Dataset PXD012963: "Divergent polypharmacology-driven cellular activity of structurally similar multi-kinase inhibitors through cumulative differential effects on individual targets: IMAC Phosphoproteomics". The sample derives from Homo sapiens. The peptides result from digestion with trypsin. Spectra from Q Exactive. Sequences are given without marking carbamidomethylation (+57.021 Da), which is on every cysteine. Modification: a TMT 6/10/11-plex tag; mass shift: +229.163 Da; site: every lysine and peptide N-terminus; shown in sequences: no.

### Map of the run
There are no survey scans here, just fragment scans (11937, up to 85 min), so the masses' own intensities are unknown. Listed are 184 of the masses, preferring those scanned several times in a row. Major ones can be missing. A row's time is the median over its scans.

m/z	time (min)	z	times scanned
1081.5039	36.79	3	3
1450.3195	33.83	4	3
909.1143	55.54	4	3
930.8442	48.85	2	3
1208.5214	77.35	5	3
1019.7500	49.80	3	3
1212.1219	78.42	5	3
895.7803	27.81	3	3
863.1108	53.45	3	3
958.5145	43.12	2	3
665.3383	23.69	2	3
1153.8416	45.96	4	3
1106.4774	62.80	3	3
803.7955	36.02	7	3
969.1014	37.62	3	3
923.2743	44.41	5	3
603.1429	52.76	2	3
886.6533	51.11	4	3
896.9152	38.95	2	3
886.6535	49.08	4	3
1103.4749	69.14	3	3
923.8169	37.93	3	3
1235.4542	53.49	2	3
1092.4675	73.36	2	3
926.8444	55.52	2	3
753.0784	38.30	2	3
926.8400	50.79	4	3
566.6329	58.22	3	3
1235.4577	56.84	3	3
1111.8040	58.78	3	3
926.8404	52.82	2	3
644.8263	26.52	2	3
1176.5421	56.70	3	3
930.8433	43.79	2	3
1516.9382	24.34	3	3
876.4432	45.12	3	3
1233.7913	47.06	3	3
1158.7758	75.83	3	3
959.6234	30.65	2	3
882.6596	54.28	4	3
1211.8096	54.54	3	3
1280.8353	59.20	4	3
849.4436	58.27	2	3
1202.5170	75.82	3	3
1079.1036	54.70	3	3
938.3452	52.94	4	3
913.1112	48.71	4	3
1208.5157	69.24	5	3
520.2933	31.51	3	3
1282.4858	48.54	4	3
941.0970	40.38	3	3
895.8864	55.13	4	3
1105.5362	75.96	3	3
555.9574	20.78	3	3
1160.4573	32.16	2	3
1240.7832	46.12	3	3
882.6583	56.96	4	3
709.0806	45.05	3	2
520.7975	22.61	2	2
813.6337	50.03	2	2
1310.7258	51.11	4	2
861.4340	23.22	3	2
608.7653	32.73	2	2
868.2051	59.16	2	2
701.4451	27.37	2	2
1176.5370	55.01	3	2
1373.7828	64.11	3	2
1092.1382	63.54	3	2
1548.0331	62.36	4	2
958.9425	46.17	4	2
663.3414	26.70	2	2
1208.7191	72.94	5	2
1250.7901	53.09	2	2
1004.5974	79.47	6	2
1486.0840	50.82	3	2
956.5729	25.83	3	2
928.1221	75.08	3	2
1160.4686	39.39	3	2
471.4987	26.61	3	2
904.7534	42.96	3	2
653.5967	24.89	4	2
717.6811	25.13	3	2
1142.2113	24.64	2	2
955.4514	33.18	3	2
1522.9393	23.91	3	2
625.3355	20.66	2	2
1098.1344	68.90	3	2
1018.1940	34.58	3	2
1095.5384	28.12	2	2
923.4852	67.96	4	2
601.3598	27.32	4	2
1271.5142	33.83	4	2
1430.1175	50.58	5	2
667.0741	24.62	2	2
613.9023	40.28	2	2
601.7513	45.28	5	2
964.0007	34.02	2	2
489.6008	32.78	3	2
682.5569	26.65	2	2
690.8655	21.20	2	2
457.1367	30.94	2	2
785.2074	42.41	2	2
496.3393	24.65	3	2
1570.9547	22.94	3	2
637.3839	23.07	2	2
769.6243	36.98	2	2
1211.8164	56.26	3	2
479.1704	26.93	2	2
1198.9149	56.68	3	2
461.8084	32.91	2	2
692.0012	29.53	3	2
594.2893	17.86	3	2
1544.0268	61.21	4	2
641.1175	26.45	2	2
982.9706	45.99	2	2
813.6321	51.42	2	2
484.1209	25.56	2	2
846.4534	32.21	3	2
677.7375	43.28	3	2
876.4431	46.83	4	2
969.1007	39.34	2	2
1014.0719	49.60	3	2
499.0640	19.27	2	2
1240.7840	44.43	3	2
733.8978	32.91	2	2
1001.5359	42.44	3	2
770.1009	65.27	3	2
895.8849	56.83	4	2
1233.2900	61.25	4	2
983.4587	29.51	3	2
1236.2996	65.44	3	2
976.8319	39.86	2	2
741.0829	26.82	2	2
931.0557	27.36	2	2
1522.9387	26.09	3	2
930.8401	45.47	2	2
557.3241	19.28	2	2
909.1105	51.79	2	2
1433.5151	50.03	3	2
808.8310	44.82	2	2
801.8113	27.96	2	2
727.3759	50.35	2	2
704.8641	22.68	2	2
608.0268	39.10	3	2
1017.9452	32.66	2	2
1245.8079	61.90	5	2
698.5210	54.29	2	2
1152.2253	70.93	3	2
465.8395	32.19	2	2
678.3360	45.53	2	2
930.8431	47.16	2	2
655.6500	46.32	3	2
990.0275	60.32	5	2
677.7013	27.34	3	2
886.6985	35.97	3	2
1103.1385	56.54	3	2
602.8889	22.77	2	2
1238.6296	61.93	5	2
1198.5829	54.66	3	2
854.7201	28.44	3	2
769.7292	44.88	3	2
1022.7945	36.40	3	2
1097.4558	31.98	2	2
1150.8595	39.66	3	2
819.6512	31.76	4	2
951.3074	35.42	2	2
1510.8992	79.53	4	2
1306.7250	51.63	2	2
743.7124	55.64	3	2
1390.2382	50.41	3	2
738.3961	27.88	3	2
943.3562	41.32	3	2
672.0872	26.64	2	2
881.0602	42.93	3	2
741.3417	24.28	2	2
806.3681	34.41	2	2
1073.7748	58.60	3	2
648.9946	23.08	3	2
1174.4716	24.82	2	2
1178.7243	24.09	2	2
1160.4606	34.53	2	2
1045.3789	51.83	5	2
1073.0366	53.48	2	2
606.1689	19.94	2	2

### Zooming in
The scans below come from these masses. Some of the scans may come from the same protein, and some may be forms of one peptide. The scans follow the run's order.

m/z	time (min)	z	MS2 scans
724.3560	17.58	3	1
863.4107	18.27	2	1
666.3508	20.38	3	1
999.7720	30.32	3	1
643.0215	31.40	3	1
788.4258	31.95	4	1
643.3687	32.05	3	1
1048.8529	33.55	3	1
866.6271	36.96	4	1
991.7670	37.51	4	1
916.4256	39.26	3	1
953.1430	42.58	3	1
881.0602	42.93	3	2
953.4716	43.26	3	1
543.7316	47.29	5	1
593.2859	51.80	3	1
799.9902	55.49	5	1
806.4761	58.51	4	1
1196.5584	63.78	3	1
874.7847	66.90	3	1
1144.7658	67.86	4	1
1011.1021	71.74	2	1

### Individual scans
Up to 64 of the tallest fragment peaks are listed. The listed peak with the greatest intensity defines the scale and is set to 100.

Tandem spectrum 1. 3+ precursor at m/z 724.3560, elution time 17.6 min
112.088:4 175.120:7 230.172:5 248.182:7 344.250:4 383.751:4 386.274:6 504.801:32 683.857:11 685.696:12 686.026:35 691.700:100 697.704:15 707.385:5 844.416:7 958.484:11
Peptide call: RHS[Phospho]DENDGGQPHKR (90%)
Protein: Nuclear cap-binding protein subunit 1 (NCBP1, Q09161)
Matched peaks:
| m/z | ion |
|---|---|
| 691.700 | p-H3PO4³⁺ |
| 504.801 | y7²⁺ |
| 683.857 | y10²⁺ |
| 844.416 | y13-H3PO4²⁺ |
| 175.120 | y1 |
| 386.274 | b1 |
| 707.385 | b4-H3PO4 |
| 230.172 | intact tag |
| 383.751 | y4²⁺ |
| 112.088 | imm(R-NH3) |

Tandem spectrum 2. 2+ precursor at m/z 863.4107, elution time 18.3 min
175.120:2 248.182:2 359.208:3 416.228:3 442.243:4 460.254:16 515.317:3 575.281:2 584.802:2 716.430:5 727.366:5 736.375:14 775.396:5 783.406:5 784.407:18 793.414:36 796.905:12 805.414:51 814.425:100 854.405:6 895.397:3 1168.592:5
Peptide call: ERPS[Phospho]SREDTPSR (45%) / ERPSS[Phospho]REDTPSR (45%)
Protein: Tight junction protein 2 (TJP2, Q9UDY2)
Matched peaks for the first candidate:
| m/z | ion |
|---|---|
| 814.425 | p-H3PO4²⁺ |
| 460.254 | y4 |
| 854.405 | p-H2O²⁺ |
| 727.366 | b11-H3PO4²⁺ |
| 1168.592 | b8-H3PO4 |
| 442.243 | y4-H2O |
| 515.317 | b2 |
| 575.281 | y5 |
| 175.120 | y1 |
| 584.802 | b8-H3PO4²⁺ |

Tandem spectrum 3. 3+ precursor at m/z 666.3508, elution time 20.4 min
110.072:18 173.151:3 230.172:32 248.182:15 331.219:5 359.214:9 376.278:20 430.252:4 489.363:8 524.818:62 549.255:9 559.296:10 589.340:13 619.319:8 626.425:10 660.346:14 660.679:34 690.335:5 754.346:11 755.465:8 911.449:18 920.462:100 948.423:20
Peptide call: EAEMEEHREHIK with an M+1 precursor (99%)
Protein: Eukaryotic translation initiation factor 4 gamma 1 (EIF4G1, Q04637)
Matched peaks:
| m/z | ion |
|---|---|
| 524.818 | y6²⁺ |
| 660.679 | p-NH3³⁺+i |
| 230.172 | intact tag |
| 948.423 | b6 |
| 376.278 | y1 |
| 110.072 | imm(H) |
| 660.346 | p-NH3³⁺ |
| 589.340 | y7²⁺ |
| 754.346 | b10²⁺ |
| 559.296 | b3 |
| 626.425 | y3 |
| 359.214 | b1 |
| 755.465 | y4 |
| 489.363 | y2 |
| 690.335 | b4 |
| 331.219 | a1 |
| 430.252 | b2 |

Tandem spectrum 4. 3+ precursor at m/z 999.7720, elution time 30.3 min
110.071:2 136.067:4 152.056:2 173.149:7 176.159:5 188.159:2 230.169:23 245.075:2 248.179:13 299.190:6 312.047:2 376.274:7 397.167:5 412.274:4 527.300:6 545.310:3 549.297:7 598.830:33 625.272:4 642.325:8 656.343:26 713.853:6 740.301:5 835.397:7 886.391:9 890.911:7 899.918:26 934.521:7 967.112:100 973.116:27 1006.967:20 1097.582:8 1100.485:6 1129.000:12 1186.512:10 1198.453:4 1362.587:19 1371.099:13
Peptide call: S[Phospho]IDDEDVDENEDDVYGNSSGRK with an M+1 precursor (99%)
Protein: Sorting nexin-29 (SNX29, Q8TEQ0) (or a close relative)
Matched peaks:
| m/z | ion |
|---|---|
| 598.830 | y9²⁺ |
| 656.343 | y10²⁺ |
| 899.918 | y14²⁺ |
| 230.169 | intact tag |
| 1006.967 | y16²⁺ |
| 1129.000 | y18²⁺ |
| 1186.512 | y19²⁺ |
| 886.391 | b6-H3PO4 |
| 642.325 | b4-H3PO4 |
| 1097.582 | y8 |
| 934.521 | y7 |
| 549.297 | y8²⁺ |
| 835.397 | y13²⁺ |
| 376.274 | y1 |
| 890.911 | y14-H2O²⁺ |
| 527.300 | b3-H3PO4 |
| 1100.485 | b8-H3PO4 |
| 713.853 | y11²⁺ |
| 740.301 | b4 |
| 397.167 | b1 |
| 1198.453 | b8 |
| 412.274 | b2-H3PO4 |
| 625.272 | b3 |
| 245.075 | int DE |

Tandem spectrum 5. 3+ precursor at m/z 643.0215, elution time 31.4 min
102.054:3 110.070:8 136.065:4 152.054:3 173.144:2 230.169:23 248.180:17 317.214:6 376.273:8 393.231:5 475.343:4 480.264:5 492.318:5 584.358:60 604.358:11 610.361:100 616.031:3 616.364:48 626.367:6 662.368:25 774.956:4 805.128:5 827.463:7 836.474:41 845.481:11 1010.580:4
Peptide call: YSLS[Phospho]PSKSYK (90%)
Protein: E3 SUMO-protein ligase RanBP2 (RANBP2, P49792) (or a close relative)
Matched peaks:
| m/z | ion |
|---|---|
| 610.361 | p-H3PO4³⁺ |
| 584.358 | y6²⁺ |
| 662.368 | b4-H3PO4 |
| 230.169 | intact tag |
| 376.273 | y1 |
| 626.367 | y3 |
| 480.264 | b2 |
| 492.318 | y4²⁺ |
| 393.231 | b1 |

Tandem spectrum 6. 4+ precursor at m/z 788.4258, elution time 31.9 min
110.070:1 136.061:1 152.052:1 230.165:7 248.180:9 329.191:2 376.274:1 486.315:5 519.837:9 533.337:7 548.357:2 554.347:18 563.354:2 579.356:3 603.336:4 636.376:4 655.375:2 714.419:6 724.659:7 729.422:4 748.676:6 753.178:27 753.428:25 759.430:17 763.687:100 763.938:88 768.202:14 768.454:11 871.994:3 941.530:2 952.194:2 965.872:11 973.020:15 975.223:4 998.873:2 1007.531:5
Peptide call: AALKEWNGVVSESDS[Phospho]PVKRPGR with an M+1 precursor (85%)
Protein: DNA ligase 1 (LIG1, P18858)
Matched peaks:
| m/z | ion |
|---|---|
| 763.687 | p-H3PO4⁴⁺ |
| 763.938 | p-H3PO4⁴⁺+i |
| 554.347 | y8-H3PO4²⁺ |
| 973.020 | b14²⁺ |
| 519.837 | y7²⁺ |
| 714.419 | b9²⁺ |
| 1007.531 | b15-H3PO4²⁺ |
| 486.315 | b5²⁺ |
| 636.376 | b7²⁺ |
| 603.336 | y8²⁺ |
| 871.994 | b12²⁺ |
| 579.356 | b6²⁺ |
| 329.191 | y3 |
| 655.375 | y10-H3PO4²⁺ |

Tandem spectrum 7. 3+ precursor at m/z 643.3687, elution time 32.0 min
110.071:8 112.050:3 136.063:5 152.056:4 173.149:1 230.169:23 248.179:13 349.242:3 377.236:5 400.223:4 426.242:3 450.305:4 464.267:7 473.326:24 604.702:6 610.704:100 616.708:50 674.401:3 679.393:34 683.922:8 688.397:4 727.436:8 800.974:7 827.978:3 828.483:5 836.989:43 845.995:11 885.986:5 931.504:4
Peptide call: FSPIQEKS[Phospho]PK (99%)
Protein: Mitotic checkpoint serine/threonine-protein kinase BUB1 (BUB1, O43683)
Matched peaks:
| m/z | ion |
|---|---|
| 610.704 | p-H3PO4³⁺ |
| 679.393 | b8-H3PO4²⁺ |
| 473.326 | y2 |
| 230.169 | intact tag |
| 683.922 | y8-H3PO4²⁺ |
| 727.436 | y9-H3PO4²⁺ |
| 464.267 | b2 |
| 377.236 | b1 |
| 450.305 | y4-H3PO4²⁺ |
| 931.504 | b6 |
| 674.401 | b4 |
| 349.242 | a1 |

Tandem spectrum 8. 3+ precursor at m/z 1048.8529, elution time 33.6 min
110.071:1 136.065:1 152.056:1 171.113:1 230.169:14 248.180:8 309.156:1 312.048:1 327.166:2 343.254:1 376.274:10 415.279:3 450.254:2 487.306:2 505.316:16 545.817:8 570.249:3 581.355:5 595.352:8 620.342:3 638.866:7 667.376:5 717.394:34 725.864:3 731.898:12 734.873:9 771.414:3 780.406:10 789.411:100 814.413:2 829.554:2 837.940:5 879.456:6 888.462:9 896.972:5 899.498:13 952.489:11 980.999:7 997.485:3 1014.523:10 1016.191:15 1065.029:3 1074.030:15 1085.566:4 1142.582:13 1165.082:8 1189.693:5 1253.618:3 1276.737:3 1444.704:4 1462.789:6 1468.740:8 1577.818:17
Peptide call: LKETCVSGEDPTQGADLS[Phospho]PDEK with an M+1 precursor (99%)
Protein: A-kinase anchor protein 12 (AKAP12, Q02952)
Matched peaks:
| m/z | ion |
|---|---|
| 789.411 | b10²⁺ |
| 717.394 | y4 |
| 1577.818 | b10 |
| 505.316 | y2 |
| 1074.030 | b16²⁺ |
| 230.169 | intact tag |
| 1142.582 | y9-H3PO4 |
| 899.498 | y6-H3PO4 |
| 731.898 | b9²⁺ |
| 952.489 | b13²⁺ |
| 780.406 | b10-H2O²⁺ |
| 376.274 | y1 |
| 1014.523 | y7-H3PO4 |
| 734.873 | y12-H3PO4²⁺ |
| 888.462 | b12²⁺ |
| 545.817 | b5²⁺ |
| 1468.740 | y12-H3PO4 |
| 595.352 | b6²⁺ |
| 1165.082 | b18-H3PO4²⁺ |
| 980.999 | b14²⁺ |
| 638.866 | b7²⁺ |
| 1462.789 | b9 |
| 879.456 | b12-H2O²⁺ |
| 1189.693 | b6 |
| 667.376 | b8²⁺ |
| 837.940 | b11²⁺ |
| 1085.566 | y8-H3PO4 |
| 1276.737 | b7 |
| 1065.029 | b16-H2O²⁺ |
| 415.279 | b3²⁺ |
| 997.485 | y6 |
| 620.342 | y3 |
| 570.249 | int PTQGAD |
| 487.306 | y2-H2O |
| 327.166 | int PTQ |
| 829.554 | b3 |
| 450.254 | y6-H3PO4²⁺ |
| 343.254 | b1 |
| 309.156 | int PTQ-H2O |

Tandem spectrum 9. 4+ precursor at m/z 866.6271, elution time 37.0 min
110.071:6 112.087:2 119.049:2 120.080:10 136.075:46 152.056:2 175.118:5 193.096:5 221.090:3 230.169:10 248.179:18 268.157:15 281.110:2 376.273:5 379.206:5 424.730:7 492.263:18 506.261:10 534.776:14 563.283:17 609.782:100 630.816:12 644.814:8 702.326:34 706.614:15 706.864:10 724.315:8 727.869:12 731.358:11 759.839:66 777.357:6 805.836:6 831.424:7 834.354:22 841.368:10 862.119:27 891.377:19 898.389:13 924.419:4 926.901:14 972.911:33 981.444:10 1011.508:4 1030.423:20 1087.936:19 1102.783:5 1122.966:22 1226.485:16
Peptide call: RGAYGGGYGGYDDYNGYNDGYGFGSDRFGR with an M+1 precursor (99%)
Protein: Heterogeneous nuclear ribonucleoprotein H (HNRNPH1, P31943)
Matched peaks:
| m/z | ion |
|---|---|
| 609.782 | y11²⁺ |
| 759.839 | b13²⁺ |
| 136.075 | imm(Y) |
| 702.326 | b12²⁺ |
| 972.911 | y17²⁺ |
| 862.119 | p-NH3⁴⁺ |
| 834.354 | y15²⁺ |
| 1122.966 | b19²⁺ |
| 1030.423 | y18²⁺ |
| 891.377 | y16²⁺ |
| 1087.936 | y19²⁺ |
| 563.283 | b10²⁺ |
| 1226.485 | y22²⁺ |
| 268.157 | y4²⁺ |
| 926.901 | b16²⁺ |
| 534.776 | b9²⁺ |
| 898.389 | b15²⁺ |
| 120.080 | imm(F) |
| 841.368 | b14²⁺ |
| 506.261 | b8²⁺ |
| 230.169 | intact tag |
| 981.444 | y9-NH3 |
| 724.315 | y13²⁺ |
| 644.814 | b11²⁺ |
| 831.424 | b7-NH3 |
| 424.730 | b7²⁺ |
| 777.357 | y7-NH3 |
| 193.096 | int YG-CO |
| 175.118 | y1 |
| 379.206 | y3 |
| 1011.508 | b8 |
| 924.419 | y8-NH3 |
| 221.090 | int YG |
| 112.087 | imm(R-NH3) |

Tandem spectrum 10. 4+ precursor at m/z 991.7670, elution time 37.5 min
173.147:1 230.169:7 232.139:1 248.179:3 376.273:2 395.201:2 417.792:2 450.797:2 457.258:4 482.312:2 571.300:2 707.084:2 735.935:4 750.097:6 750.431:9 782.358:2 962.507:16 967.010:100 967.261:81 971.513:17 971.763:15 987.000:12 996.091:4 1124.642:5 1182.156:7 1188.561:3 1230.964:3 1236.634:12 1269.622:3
Peptide call: TGS[Phospho]NISGASSDISLDEQYKHQLEETKK with an M+2 precursor (70%) / T[Phospho]GSNISGASSDISLDEQYKHQLEETKK with an M+2 precursor (15%)
Protein: Oxysterol-binding protein 1 (OSBP, P22059)
Matched peaks for the first candidate:
| m/z | ion |
|---|---|
| 987.000 | p-NH3⁴⁺ |
| 750.431 | y12³⁺+i |
| 230.169 | intact tag |
| 1182.156 | y13²⁺ |
| 750.097 | y12³⁺ |
| 1124.642 | y12²⁺ |
| 457.258 | b3-H3PO4 |
| 735.935 | y8²⁺ |
| 996.091 | y10²⁺ |
| 1188.561 | b11-H3PO4 |
| 782.358 | b5 |
| 376.273 | y1 |
| 417.792 | y3²⁺ |
| 482.312 | y4²⁺ |
| 571.300 | b4-H3PO4 |
| 707.084 | y11³⁺ |

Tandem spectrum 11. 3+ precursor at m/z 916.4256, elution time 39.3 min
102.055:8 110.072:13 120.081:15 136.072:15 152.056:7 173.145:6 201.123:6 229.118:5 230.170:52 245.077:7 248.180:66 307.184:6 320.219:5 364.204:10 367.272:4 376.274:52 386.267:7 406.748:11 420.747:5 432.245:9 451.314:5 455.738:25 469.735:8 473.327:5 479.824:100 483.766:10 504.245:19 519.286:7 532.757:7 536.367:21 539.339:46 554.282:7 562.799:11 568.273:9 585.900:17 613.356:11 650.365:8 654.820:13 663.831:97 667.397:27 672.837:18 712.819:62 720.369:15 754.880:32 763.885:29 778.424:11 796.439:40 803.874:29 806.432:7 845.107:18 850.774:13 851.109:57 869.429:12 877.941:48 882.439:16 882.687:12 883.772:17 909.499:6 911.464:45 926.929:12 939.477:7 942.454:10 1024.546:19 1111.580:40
Peptide call: RTGS[Phospho]NIS[Phospho]GASSDISLDEQYK with an M+1 precursor (75%) / RT[Phospho]GSNIS[Phospho]GASSDISLDEQYK with an M+1 precursor (20%)
Protein: Oxysterol-binding protein 1 (OSBP, P22059)
Matched peaks for the first candidate:
| m/z | ion |
|---|---|
| 712.819 | b12-H3PO4²⁺ |
| 230.170 | intact tag |
| 376.274 | y1 |
| 539.339 | y2 |
| 911.464 | y5 |
| 1111.580 | y7 |
| 796.439 | y4 |
| 667.397 | y3 |
| 504.245 | b7-H3PO4²⁺ |
| 1024.546 | y6 |
| 926.929 | b16-H3PO4²⁺ |
| 869.429 | b15-H3PO4²⁺ |
| 778.424 | y4-H2O |
| 613.356 | b4-H3PO4 |
| 364.204 | b5-H3PO4²⁺ |
| 568.273 | b9-H3PO4²⁺ |
| 469.735 | b6²⁺ |
| 650.365 | y3-NH3 |
| 102.055 | imm(E) |
| 386.267 | b1 |
| 532.757 | b8-H3PO4²⁺ |
| 307.184 | b4-H3PO4²⁺ |
| 420.747 | b6-H3PO4²⁺ |

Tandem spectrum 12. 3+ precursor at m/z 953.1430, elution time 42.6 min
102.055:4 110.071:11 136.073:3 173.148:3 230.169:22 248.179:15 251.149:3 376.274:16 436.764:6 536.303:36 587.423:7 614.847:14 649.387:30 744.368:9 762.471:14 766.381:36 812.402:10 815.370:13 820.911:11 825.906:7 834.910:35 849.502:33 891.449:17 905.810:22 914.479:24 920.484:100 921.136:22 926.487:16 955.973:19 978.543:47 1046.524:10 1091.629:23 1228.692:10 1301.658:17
Peptide call: KTS[Phospho]DANETEDHLESLICK (75%) / KT[Phospho]SDANETEDHLESLICK (25%)
Protein: Nuclear cap-binding protein subunit 1 (NCBP1, Q09161)
Matched peaks for the first candidate:
| m/z | ion |
|---|---|
| 920.484 | p-H3PO4³⁺ |
| 978.543 | y6 |
| 536.303 | y2 |
| 766.381 | b10-H3PO4²⁺ |
| 834.910 | b11-H3PO4²⁺ |
| 849.502 | y5 |
| 649.387 | y3 |
| 1091.629 | y7 |
| 230.169 | intact tag |
| 955.973 | b13-H3PO4²⁺ |
| 891.449 | b12-H3PO4²⁺ |
| 376.274 | y1 |
| 614.847 | y8²⁺ |
| 762.471 | y4 |
| 815.370 | b10²⁺ |
| 110.071 | imm(H) |
| 1228.692 | y8 |
| 587.423 | b1 |
| 436.764 | b4-H3PO4²⁺ |
| 102.055 | imm(E) |
| 251.149 | int HL |

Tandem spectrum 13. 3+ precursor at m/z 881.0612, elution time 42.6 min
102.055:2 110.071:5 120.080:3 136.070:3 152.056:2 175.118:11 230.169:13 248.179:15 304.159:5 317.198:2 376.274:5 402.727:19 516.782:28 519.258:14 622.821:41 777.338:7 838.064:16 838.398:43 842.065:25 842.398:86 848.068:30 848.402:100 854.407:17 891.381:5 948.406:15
Peptide call: SSDEENGPPSS[Phospho]PDLDRIAASMR with an M+1 precursor (80%) / SSDEENGPPS[Phospho]SPDLDRIAASMR with an M+1 precursor (10%)
Protein: Proline-rich AKT1 substrate 1 (AKT1S1, Q96B36)
Matched peaks for the first candidate:
| m/z | ion |
|---|---|
| 848.402 | p-H3PO4³⁺+i |
| 622.821 | y11²⁺ |
| 848.068 | p-H3PO4³⁺ |
| 516.782 | y9²⁺ |
| 402.727 | y7²⁺ |
| 948.406 | b7 |
| 519.258 | b3 |
| 230.169 | intact tag |
| 175.118 | y1 |
| 777.338 | b5 |
| 891.381 | b6 |
| 317.198 | b1 |
| 102.055 | imm(E) |

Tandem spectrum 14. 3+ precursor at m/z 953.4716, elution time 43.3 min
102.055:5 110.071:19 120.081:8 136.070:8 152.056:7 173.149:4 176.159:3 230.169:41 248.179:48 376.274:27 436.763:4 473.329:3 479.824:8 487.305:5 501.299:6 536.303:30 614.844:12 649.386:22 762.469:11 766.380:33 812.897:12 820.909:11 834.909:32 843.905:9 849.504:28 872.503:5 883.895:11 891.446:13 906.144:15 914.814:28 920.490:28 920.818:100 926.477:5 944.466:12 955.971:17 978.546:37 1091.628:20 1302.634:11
Peptide call: KTS[Phospho]DANETEDHLESLICK with an M+1 precursor (65%) / KT[Phospho]SDANETEDHLESLICK with an M+1 precursor (35%)
Protein: Nuclear cap-binding protein subunit 1 (NCBP1, Q09161)
Matched peaks for the first candidate:
| m/z | ion |
|---|---|
| 920.818 | p-H3PO4³⁺+i |
| 230.169 | intact tag |
| 978.546 | y6 |
| 766.380 | b10-H3PO4²⁺ |
| 834.909 | b11-H3PO4²⁺ |
| 536.303 | y2 |
| 920.490 | p-H3PO4³⁺ |
| 849.504 | y5 |
| 376.274 | y1 |
| 649.386 | y3 |
| 1091.628 | y7 |
| 110.071 | imm(H) |
| 955.971 | b13-H3PO4²⁺ |
| 891.446 | b12-H3PO4²⁺ |
| 614.844 | y8²⁺ |
| 944.466 | y14²⁺ |
| 762.469 | y4 |
| 883.895 | b11²⁺ |
| 102.055 | imm(E) |
| 436.763 | b4-H3PO4²⁺ |

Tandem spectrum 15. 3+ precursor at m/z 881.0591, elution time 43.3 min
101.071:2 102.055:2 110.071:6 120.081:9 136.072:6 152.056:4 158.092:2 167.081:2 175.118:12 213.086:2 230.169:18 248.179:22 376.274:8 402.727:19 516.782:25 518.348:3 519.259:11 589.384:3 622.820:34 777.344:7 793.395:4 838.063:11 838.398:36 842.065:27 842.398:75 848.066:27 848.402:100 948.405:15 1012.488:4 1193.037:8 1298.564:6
Peptide call: SSDEENGPPSS[Phospho]PDLDRIAASMR with an M+1 precursor (75%) / SSDEENGPPS[Phospho]SPDLDRIAASMR with an M+1 precursor (10%)
Protein: Proline-rich AKT1 substrate 1 (AKT1S1, Q96B36)
Matched peaks for the first candidate:
| m/z | ion |
|---|---|
| 848.402 | p-H3PO4³⁺+i |
| 622.820 | y11²⁺ |
| 848.066 | p-H3PO4³⁺ |
| 516.782 | y9²⁺ |
| 402.727 | y7²⁺ |
| 230.169 | intact tag |
| 948.405 | b7 |
| 175.118 | y1 |
| 519.259 | b3 |
| 777.344 | b5 |
| 1298.564 | b11-H3PO4 |
| 102.055 | imm(E) |
| 158.092 | y1-NH3 |

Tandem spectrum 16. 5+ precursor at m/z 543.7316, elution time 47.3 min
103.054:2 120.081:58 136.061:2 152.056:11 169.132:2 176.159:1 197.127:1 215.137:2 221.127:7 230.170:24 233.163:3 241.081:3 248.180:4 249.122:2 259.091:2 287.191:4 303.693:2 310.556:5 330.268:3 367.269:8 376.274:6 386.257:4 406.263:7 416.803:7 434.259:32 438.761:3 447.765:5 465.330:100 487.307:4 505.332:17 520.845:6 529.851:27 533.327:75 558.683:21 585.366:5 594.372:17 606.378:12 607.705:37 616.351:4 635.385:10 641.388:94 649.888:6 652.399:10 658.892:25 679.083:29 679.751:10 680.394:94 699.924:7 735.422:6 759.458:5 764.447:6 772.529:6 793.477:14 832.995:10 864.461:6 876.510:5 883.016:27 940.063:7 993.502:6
Peptide call: GFVFITFKEEEPVKK (99%)
Protein: Isoform 2 of Heterogeneous nuclear ribonucleoprotein A/B (HNRNPAB, Q99729-2) (or a close relative)
Matched peaks:
| m/z | ion |
|---|---|
| 465.330 | y4²⁺ |
| 680.394 | b4 |
| 641.388 | y10³⁺ |
| 533.327 | b3 |
| 120.081 | imm(F) |
| 607.705 | y9³⁺ |
| 434.259 | b2 |
| 679.083 | y11³⁺ |
| 529.851 | y5²⁺ |
| 658.892 | y7²⁺ |
| 230.170 | intact tag |
| 558.683 | y8³⁺ |
| 505.332 | a3 |
| 594.372 | y6²⁺ |
| 793.477 | b5 |
| 606.378 | int TFK |
| 652.399 | a4 |
| 367.269 | y2²⁺ |
| 406.263 | a2 |
| 699.924 | b8²⁺ |
| 221.127 | int TF-CO |
| 416.803 | y3²⁺ |
| 376.274 | y1 |
| 735.422 | int TFKE |
| 649.888 | y7-H2O²⁺ |
| 520.845 | y5-H2O²⁺ |
| 764.447 | b9²⁺ |
| 585.366 | y6-H2O²⁺ |
| 876.510 | b6-H2O |
| 310.556 | y4³⁺ |
| 487.307 | int KE |
| 287.191 | b1 |
| 616.351 | int KEE |
| 241.081 | int EE-H2O |
| 169.132 | int PV-CO |
| 249.122 | int TF |
| 259.091 | int EE |
| 215.137 | int IT |
| 197.127 | int PV |

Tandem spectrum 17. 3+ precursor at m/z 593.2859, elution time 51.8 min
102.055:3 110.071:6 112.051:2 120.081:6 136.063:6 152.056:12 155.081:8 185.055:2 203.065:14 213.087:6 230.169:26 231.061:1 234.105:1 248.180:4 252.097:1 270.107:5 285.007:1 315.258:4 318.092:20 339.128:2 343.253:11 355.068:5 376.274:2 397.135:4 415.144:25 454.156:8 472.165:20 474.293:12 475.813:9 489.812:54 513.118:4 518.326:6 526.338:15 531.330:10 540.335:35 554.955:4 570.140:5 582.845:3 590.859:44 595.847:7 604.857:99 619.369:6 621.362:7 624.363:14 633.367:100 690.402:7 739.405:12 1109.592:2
Peptide call: LMFKTEGPDS[Phospho]D (99%)
Protein: Cellular tumor antigen p53 (TP53, P04637)
Matched peaks:
| m/z | ion |
|---|---|
| 633.367 | b7²⁺ |
| 604.857 | b6²⁺ |
| 489.812 | b4²⁺ |
| 540.335 | b5²⁺ |
| 230.169 | intact tag |
| 415.144 | y4-H3PO4 |
| 472.165 | y5-H3PO4 |
| 318.092 | y3-H3PO4 |
| 624.363 | b7-H2O²⁺ |
| 203.065 | y2-H3PO4 |
| 739.405 | b9²⁺ |
| 474.293 | b2 |
| 343.253 | b1 |
| 531.330 | b5-H2O²⁺ |
| 155.081 | int GP |
| 595.847 | b6-H2O²⁺ |
| 621.362 | b3 |
| 120.081 | imm(F) |
| 213.087 | int PD |
| 570.140 | y5 |
| 270.107 | int GPD |
| 513.118 | y4 |
| 315.258 | a1 |
| 102.055 | imm(E) |

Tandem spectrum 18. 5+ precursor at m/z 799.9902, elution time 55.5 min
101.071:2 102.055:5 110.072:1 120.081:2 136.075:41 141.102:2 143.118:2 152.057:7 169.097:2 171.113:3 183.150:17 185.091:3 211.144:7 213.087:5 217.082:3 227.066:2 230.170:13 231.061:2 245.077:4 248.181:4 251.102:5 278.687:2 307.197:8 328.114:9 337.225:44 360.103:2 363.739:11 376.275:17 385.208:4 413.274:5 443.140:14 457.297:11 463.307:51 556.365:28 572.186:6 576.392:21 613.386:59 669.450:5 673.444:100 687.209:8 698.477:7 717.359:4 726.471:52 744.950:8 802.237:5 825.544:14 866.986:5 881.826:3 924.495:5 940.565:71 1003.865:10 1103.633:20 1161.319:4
Peptide call: GGLVGLVDYPDDDEDDDEDEDKEDTLPLSK (90%)
Protein: Serine/threonine-protein phosphatase 4 regulatory subunit 3A (PPP4R3A, Q6IN85)
Matched peaks:
| m/z | ion |
|---|---|
| 673.444 | y4 |
| 940.565 | b8 |
| 613.386 | b5 |
| 726.471 | b6 |
| 463.307 | y2 |
| 337.225 | y4²⁺ |
| 136.075 | imm(Y) |
| 556.365 | b4 |
| 576.392 | y3 |
| 1103.633 | b9 |
| 376.275 | y1 |
| 183.150 | int LP-CO |
| 443.140 | int PDDD |
| 825.544 | b7 |
| 230.170 | intact tag |
| 457.297 | b3 |
| 328.114 | int PDD |
| 687.209 | int PDDDED |
| 744.950 | y9²⁺ |
| 698.477 | a6 |
| 211.144 | int LP |
| 572.186 | int PDDDE |
| 102.055 | imm(E) |
| 866.986 | y11²⁺ |
| 213.087 | int PD |
| 924.495 | y12²⁺ |
| 385.208 | int GLVD |
| 245.077 | int DE |
| 717.359 | int DEDK |
| 185.091 | int PD-CO |
| 217.082 | int DT |
| 171.113 | int GL |
| 227.066 | int DE-H2O |
| 360.103 | int DDE |
| 231.061 | int DD |
| 143.118 | int GL-CO |

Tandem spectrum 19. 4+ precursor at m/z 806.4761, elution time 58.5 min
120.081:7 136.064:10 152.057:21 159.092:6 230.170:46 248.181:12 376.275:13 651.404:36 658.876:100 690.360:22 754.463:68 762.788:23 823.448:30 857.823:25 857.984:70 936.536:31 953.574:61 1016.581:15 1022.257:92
Peptide call: SVEEGKIDGIIDKTIIGDFQK with an M+1 precursor (90%)
Protein: Synapse-associated protein 1 (SYAP1, Q96A49)
Matched peaks:
| m/z | ion |
|---|---|
| 658.876 | b8²⁺ |
| 857.984 | b12²⁺ |
| 754.463 | y9²⁺ |
| 953.574 | y13²⁺ |
| 230.170 | intact tag |
| 651.404 | y3 |
| 936.536 | y6 |
| 823.448 | y5 |
| 857.823 | b18³⁺ |
| 762.788 | b15³⁺ |
| 376.275 | y1 |
| 120.081 | imm(F) |

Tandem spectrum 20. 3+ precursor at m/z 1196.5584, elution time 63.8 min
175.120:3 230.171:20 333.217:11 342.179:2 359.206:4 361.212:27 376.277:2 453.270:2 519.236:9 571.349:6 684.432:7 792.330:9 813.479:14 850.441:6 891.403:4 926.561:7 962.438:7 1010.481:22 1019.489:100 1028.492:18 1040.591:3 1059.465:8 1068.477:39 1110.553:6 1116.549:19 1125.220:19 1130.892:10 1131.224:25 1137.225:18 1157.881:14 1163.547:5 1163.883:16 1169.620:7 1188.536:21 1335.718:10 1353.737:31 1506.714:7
Peptide call: MPLLELGGETT[Phospho]PPLSTERS[Phospho]PEAVGSECPSR with an M+1 precursor (80%) / MPLLELGGETT[Phospho]PPLS[Phospho]TERSPEAVGSECPSR with an M+1 precursor (10%)
Protein: Beta/gamma crystallin domain-containing protein 1 (CRYBG1, Q9Y4K1)
Matched peaks for the first candidate:
| m/z | ion |
|---|---|
| 1019.489 | y19-H3PO4²⁺ |
| 1068.477 | y19²⁺ |
| 1353.737 | b11-H3PO4 |
| 361.212 | b1 |
| 1188.536 | y11 |
| 230.171 | intact tag |
| 813.479 | b5 |
| 333.217 | a1 |
| 519.236 | y4 |
| 792.330 | y7 |
| 1059.465 | y19-H2O²⁺ |
| 684.432 | b4 |
| 926.561 | b6 |
| 962.438 | y9 |
| 571.349 | b3 |
| 891.403 | y8 |
| 359.206 | y3 |
| 175.120 | y1 |
| 453.270 | int PLLE |
| 342.179 | y3-NH3 |

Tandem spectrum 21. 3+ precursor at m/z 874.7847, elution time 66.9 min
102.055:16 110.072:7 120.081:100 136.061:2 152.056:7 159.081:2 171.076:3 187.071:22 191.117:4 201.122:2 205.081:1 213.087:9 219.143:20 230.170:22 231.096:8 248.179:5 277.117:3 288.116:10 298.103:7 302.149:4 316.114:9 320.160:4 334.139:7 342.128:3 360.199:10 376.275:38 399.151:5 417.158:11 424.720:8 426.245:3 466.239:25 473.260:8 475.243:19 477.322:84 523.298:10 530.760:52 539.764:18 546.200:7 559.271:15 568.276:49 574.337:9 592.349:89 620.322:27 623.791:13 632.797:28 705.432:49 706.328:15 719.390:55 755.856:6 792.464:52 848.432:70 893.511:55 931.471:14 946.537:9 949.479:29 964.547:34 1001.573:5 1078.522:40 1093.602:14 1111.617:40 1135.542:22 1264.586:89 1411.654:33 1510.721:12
Peptide call: ENFVETEGEFVFATSLDTK with an M+1 precursor (99%)
Protein: DNA ligase 1 (LIG1, P18858)
Matched peaks:
| m/z | ion |
|---|---|
| 120.081 | imm(F) |
| 1264.586 | b9 |
| 592.349 | y3 |
| 477.322 | y2 |
| 848.432 | b5 |
| 719.390 | b4 |
| 893.511 | y6 |
| 792.464 | y5 |
| 705.432 | y4 |
| 1111.617 | y8 |
| 1078.522 | b7 |
| 376.275 | y1 |
| 964.547 | y7 |
| 1411.654 | b10 |
| 949.479 | b6 |
| 620.322 | b3 |
| 230.170 | intact tag |
| 187.071 | int EG |
| 1135.542 | b8 |
| 102.055 | imm(E) |
| 931.471 | b6-H2O |
| 1093.602 | y8-H2O |
| 1510.721 | b11 |
| 417.158 | int ETEG |
| 288.116 | int TEG |
| 946.537 | y7-H2O |
| 574.337 | y3-H2O |
| 213.087 | int ET-H2O |
| 316.114 | int EGE |
| 231.096 | int ET |
| 334.139 | int GEF |
| 298.103 | int EGE-H2O |
| 320.160 | int FAT |
| 302.149 | int FAT-H2O |
| 277.117 | int EF |
| 201.122 | int SL |

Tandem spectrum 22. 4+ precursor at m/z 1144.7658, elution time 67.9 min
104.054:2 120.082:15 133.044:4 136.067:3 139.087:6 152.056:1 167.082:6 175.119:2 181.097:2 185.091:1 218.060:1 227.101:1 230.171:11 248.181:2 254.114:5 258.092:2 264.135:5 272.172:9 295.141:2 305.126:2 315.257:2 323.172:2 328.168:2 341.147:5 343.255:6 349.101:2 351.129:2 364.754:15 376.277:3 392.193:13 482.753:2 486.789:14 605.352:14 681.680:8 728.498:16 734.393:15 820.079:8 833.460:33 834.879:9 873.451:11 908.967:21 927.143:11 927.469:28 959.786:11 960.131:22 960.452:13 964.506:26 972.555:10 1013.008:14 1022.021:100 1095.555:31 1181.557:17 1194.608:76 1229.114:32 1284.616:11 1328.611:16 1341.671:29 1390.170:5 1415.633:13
Peptide call: IFDEVMGCFSDS[Phospho]PPQS[Phospho]PTFPEAGHTSLYDEDKVPR with an M+2 precursor (75%) / IFDEVMGCFS[Phospho]DSPPQS[Phospho]PTFPEAGHTSLYDEDKVPR with an M+2 precursor (20%)
Protein: Acetyl-CoA carboxylase 1 (ACACA, Q13085)
Matched peaks for the first candidate:
| m/z | ion |
|---|---|
| 1022.021 | y16²⁺ |
| 1194.608 | y19²⁺ |
| 833.460 | b5 |
| 1229.114 | y20-H3PO4²⁺ |
| 1095.555 | y17²⁺ |
| 1341.671 | y22-H3PO4²⁺ |
| 964.506 | b6 |
| 908.967 | y14²⁺ |
| 1181.557 | b8 |
| 1328.611 | b9 |
| 728.498 | y4 |
| 364.754 | y4²⁺ |
| 120.082 | imm(F) |
| 734.393 | b4 |
| 605.352 | b3 |
| 1013.008 | y16-H2O²⁺ |
| 486.789 | y6²⁺ |
| 1415.633 | b10 |
| 230.171 | intact tag |
| 959.786 | y23³⁺ |
| 873.451 | y13²⁺ |
| 972.555 | y6 |
| 272.172 | y2 |
| 681.680 | y16³⁺ |
| 343.255 | b1 |
| 133.044 | imm(C(cam)) |
| 104.054 | imm(M) |
| 323.172 | int PPQ |
| 175.119 | y1 |
| 349.101 | int MGC |
| 315.257 | a1 |
| 218.060 | int GC |
| 227.101 | int PE |

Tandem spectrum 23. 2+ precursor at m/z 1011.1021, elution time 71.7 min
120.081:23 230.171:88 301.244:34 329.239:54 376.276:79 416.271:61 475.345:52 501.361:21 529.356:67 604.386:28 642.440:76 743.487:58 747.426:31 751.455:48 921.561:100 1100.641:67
Peptide call: VSILTIEDGIFEVK (99%)
Protein: Heat shock cognate 71 kDa protein (HSPA8, P11142) (or a close relative)
Matched peaks:
| m/z | ion |
|---|---|
| 921.561 | y6 |
| 230.171 | intact tag |
| 376.276 | y1 |
| 642.440 | b4 |
| 529.356 | b3 |
| 1100.641 | b8 |
| 416.271 | b2 |
| 743.487 | b5 |
| 329.239 | b1 |
| 475.345 | y2 |
| 751.455 | y4 |
| 301.244 | a1 |
| 604.386 | y3 |
| 120.081 | imm(F) |
| 501.361 | a3 |

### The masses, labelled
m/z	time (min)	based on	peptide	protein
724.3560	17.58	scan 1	RHS[Phospho]DENDGGQPHKR	NCBP1
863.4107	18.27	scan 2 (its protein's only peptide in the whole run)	ERPS[Phospho]SREDTPSR (site uncertain)	TJP2 (rests on one peptide)
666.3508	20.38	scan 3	EAEMEEHREHIK with an M+1 precursor	EIF4G1
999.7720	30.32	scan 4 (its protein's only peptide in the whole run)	S[Phospho]IDDEDVDENEDDVYGNSSGRK with an M+1 precursor	SNX29 (or a close relative) (rests on one peptide)
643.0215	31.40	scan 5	YSLS[Phospho]PSKSYK	RANBP2 (or a close relative)
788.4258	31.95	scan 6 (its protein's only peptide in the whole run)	AALKEWNGVVSESDS[Phospho]PVKRPGR with an M+1 precursor	LIG1 (rests on one peptide)
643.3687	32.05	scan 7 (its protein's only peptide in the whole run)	FSPIQEKS[Phospho]PK	BUB1 (rests on one peptide)
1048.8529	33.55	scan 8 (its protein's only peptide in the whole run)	LKETCVSGEDPTQGADLS[Phospho]PDEK with an M+1 precursor	AKAP12 (rests on one peptide)
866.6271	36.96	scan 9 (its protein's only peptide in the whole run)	RGAYGGGYGGYDDYNGYNDGYGFGSDRFGR with an M+1 precursor	HNRNPH1 (rests on one peptide)
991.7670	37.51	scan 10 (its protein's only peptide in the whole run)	TGS[Phospho]NISGASSDISLDEQYKHQLEETKK with an M+2 precursor (site uncertain)	OSBP (rests on one peptide)
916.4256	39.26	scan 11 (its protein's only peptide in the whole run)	RTGS[Phospho]NIS[Phospho]GASSDISLDEQYK with an M+1 precursor (site uncertain)	OSBP (rests on one peptide)
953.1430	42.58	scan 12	KTS[Phospho]DANETEDHLESLICK (site uncertain)	NCBP1
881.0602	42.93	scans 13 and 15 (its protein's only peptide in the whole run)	SSDEENGPPSS[Phospho]PDLDRIAASMR with an M+1 precursor (site uncertain)	AKT1S1 (rests on one peptide)
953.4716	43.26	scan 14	KTS[Phospho]DANETEDHLESLICK with an M+1 precursor (site uncertain)	NCBP1
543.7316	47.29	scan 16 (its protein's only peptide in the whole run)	GFVFITFKEEEPVKK	HNRNPAB (or a close relative) (rests on one peptide)
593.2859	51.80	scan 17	LMFKTEGPDS[Phospho]D	TP53
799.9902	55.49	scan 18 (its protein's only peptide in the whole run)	GGLVGLVDYPDDDEDDDEDEDKEDTLPLSK	PPP4R3A (rests on one peptide)
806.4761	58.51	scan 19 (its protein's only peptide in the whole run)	SVEEGKIDGIIDKTIIGDFQK with an M+1 precursor	SYAP1 (rests on one peptide)
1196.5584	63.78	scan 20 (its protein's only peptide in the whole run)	MPLLELGGETT[Phospho]PPLSTERS[Phospho]PEAVGSECPSR with an M+1 precursor (site uncertain)	CRYBG1 (rests on one peptide)
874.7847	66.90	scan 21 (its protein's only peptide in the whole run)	ENFVETEGEFVFATSLDTK with an M+1 precursor	LIG1 (rests on one peptide)
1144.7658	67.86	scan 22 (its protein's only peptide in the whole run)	IFDEVMGCFSDS[Phospho]PPQS[Phospho]PTFPEAGHTSLYDEDKVPR with an M+2 precursor (site uncertain)	ACACA (rests on one peptide)
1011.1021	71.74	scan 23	VSILTIEDGIFEVK	HSPA8 (or a close relative)

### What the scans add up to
- Scans 1, 12 and 14: 2 peptides of Nuclear cap-binding protein subunit 1 (NCBP1, Q09161). These scans cover residues 5-18 and 20-37 of its 790 residues.
- Scans 6 and 21: 2 peptides of DNA ligase 1 (LIG1, P18858). These scans cover residues 37-58 and 684-702 of its 919 residues.
- Scans 10 and 11: 2 peptides of Oxysterol-binding protein 1 (OSBP, P22059). These scans cover residues 376-403 of its 807 residues.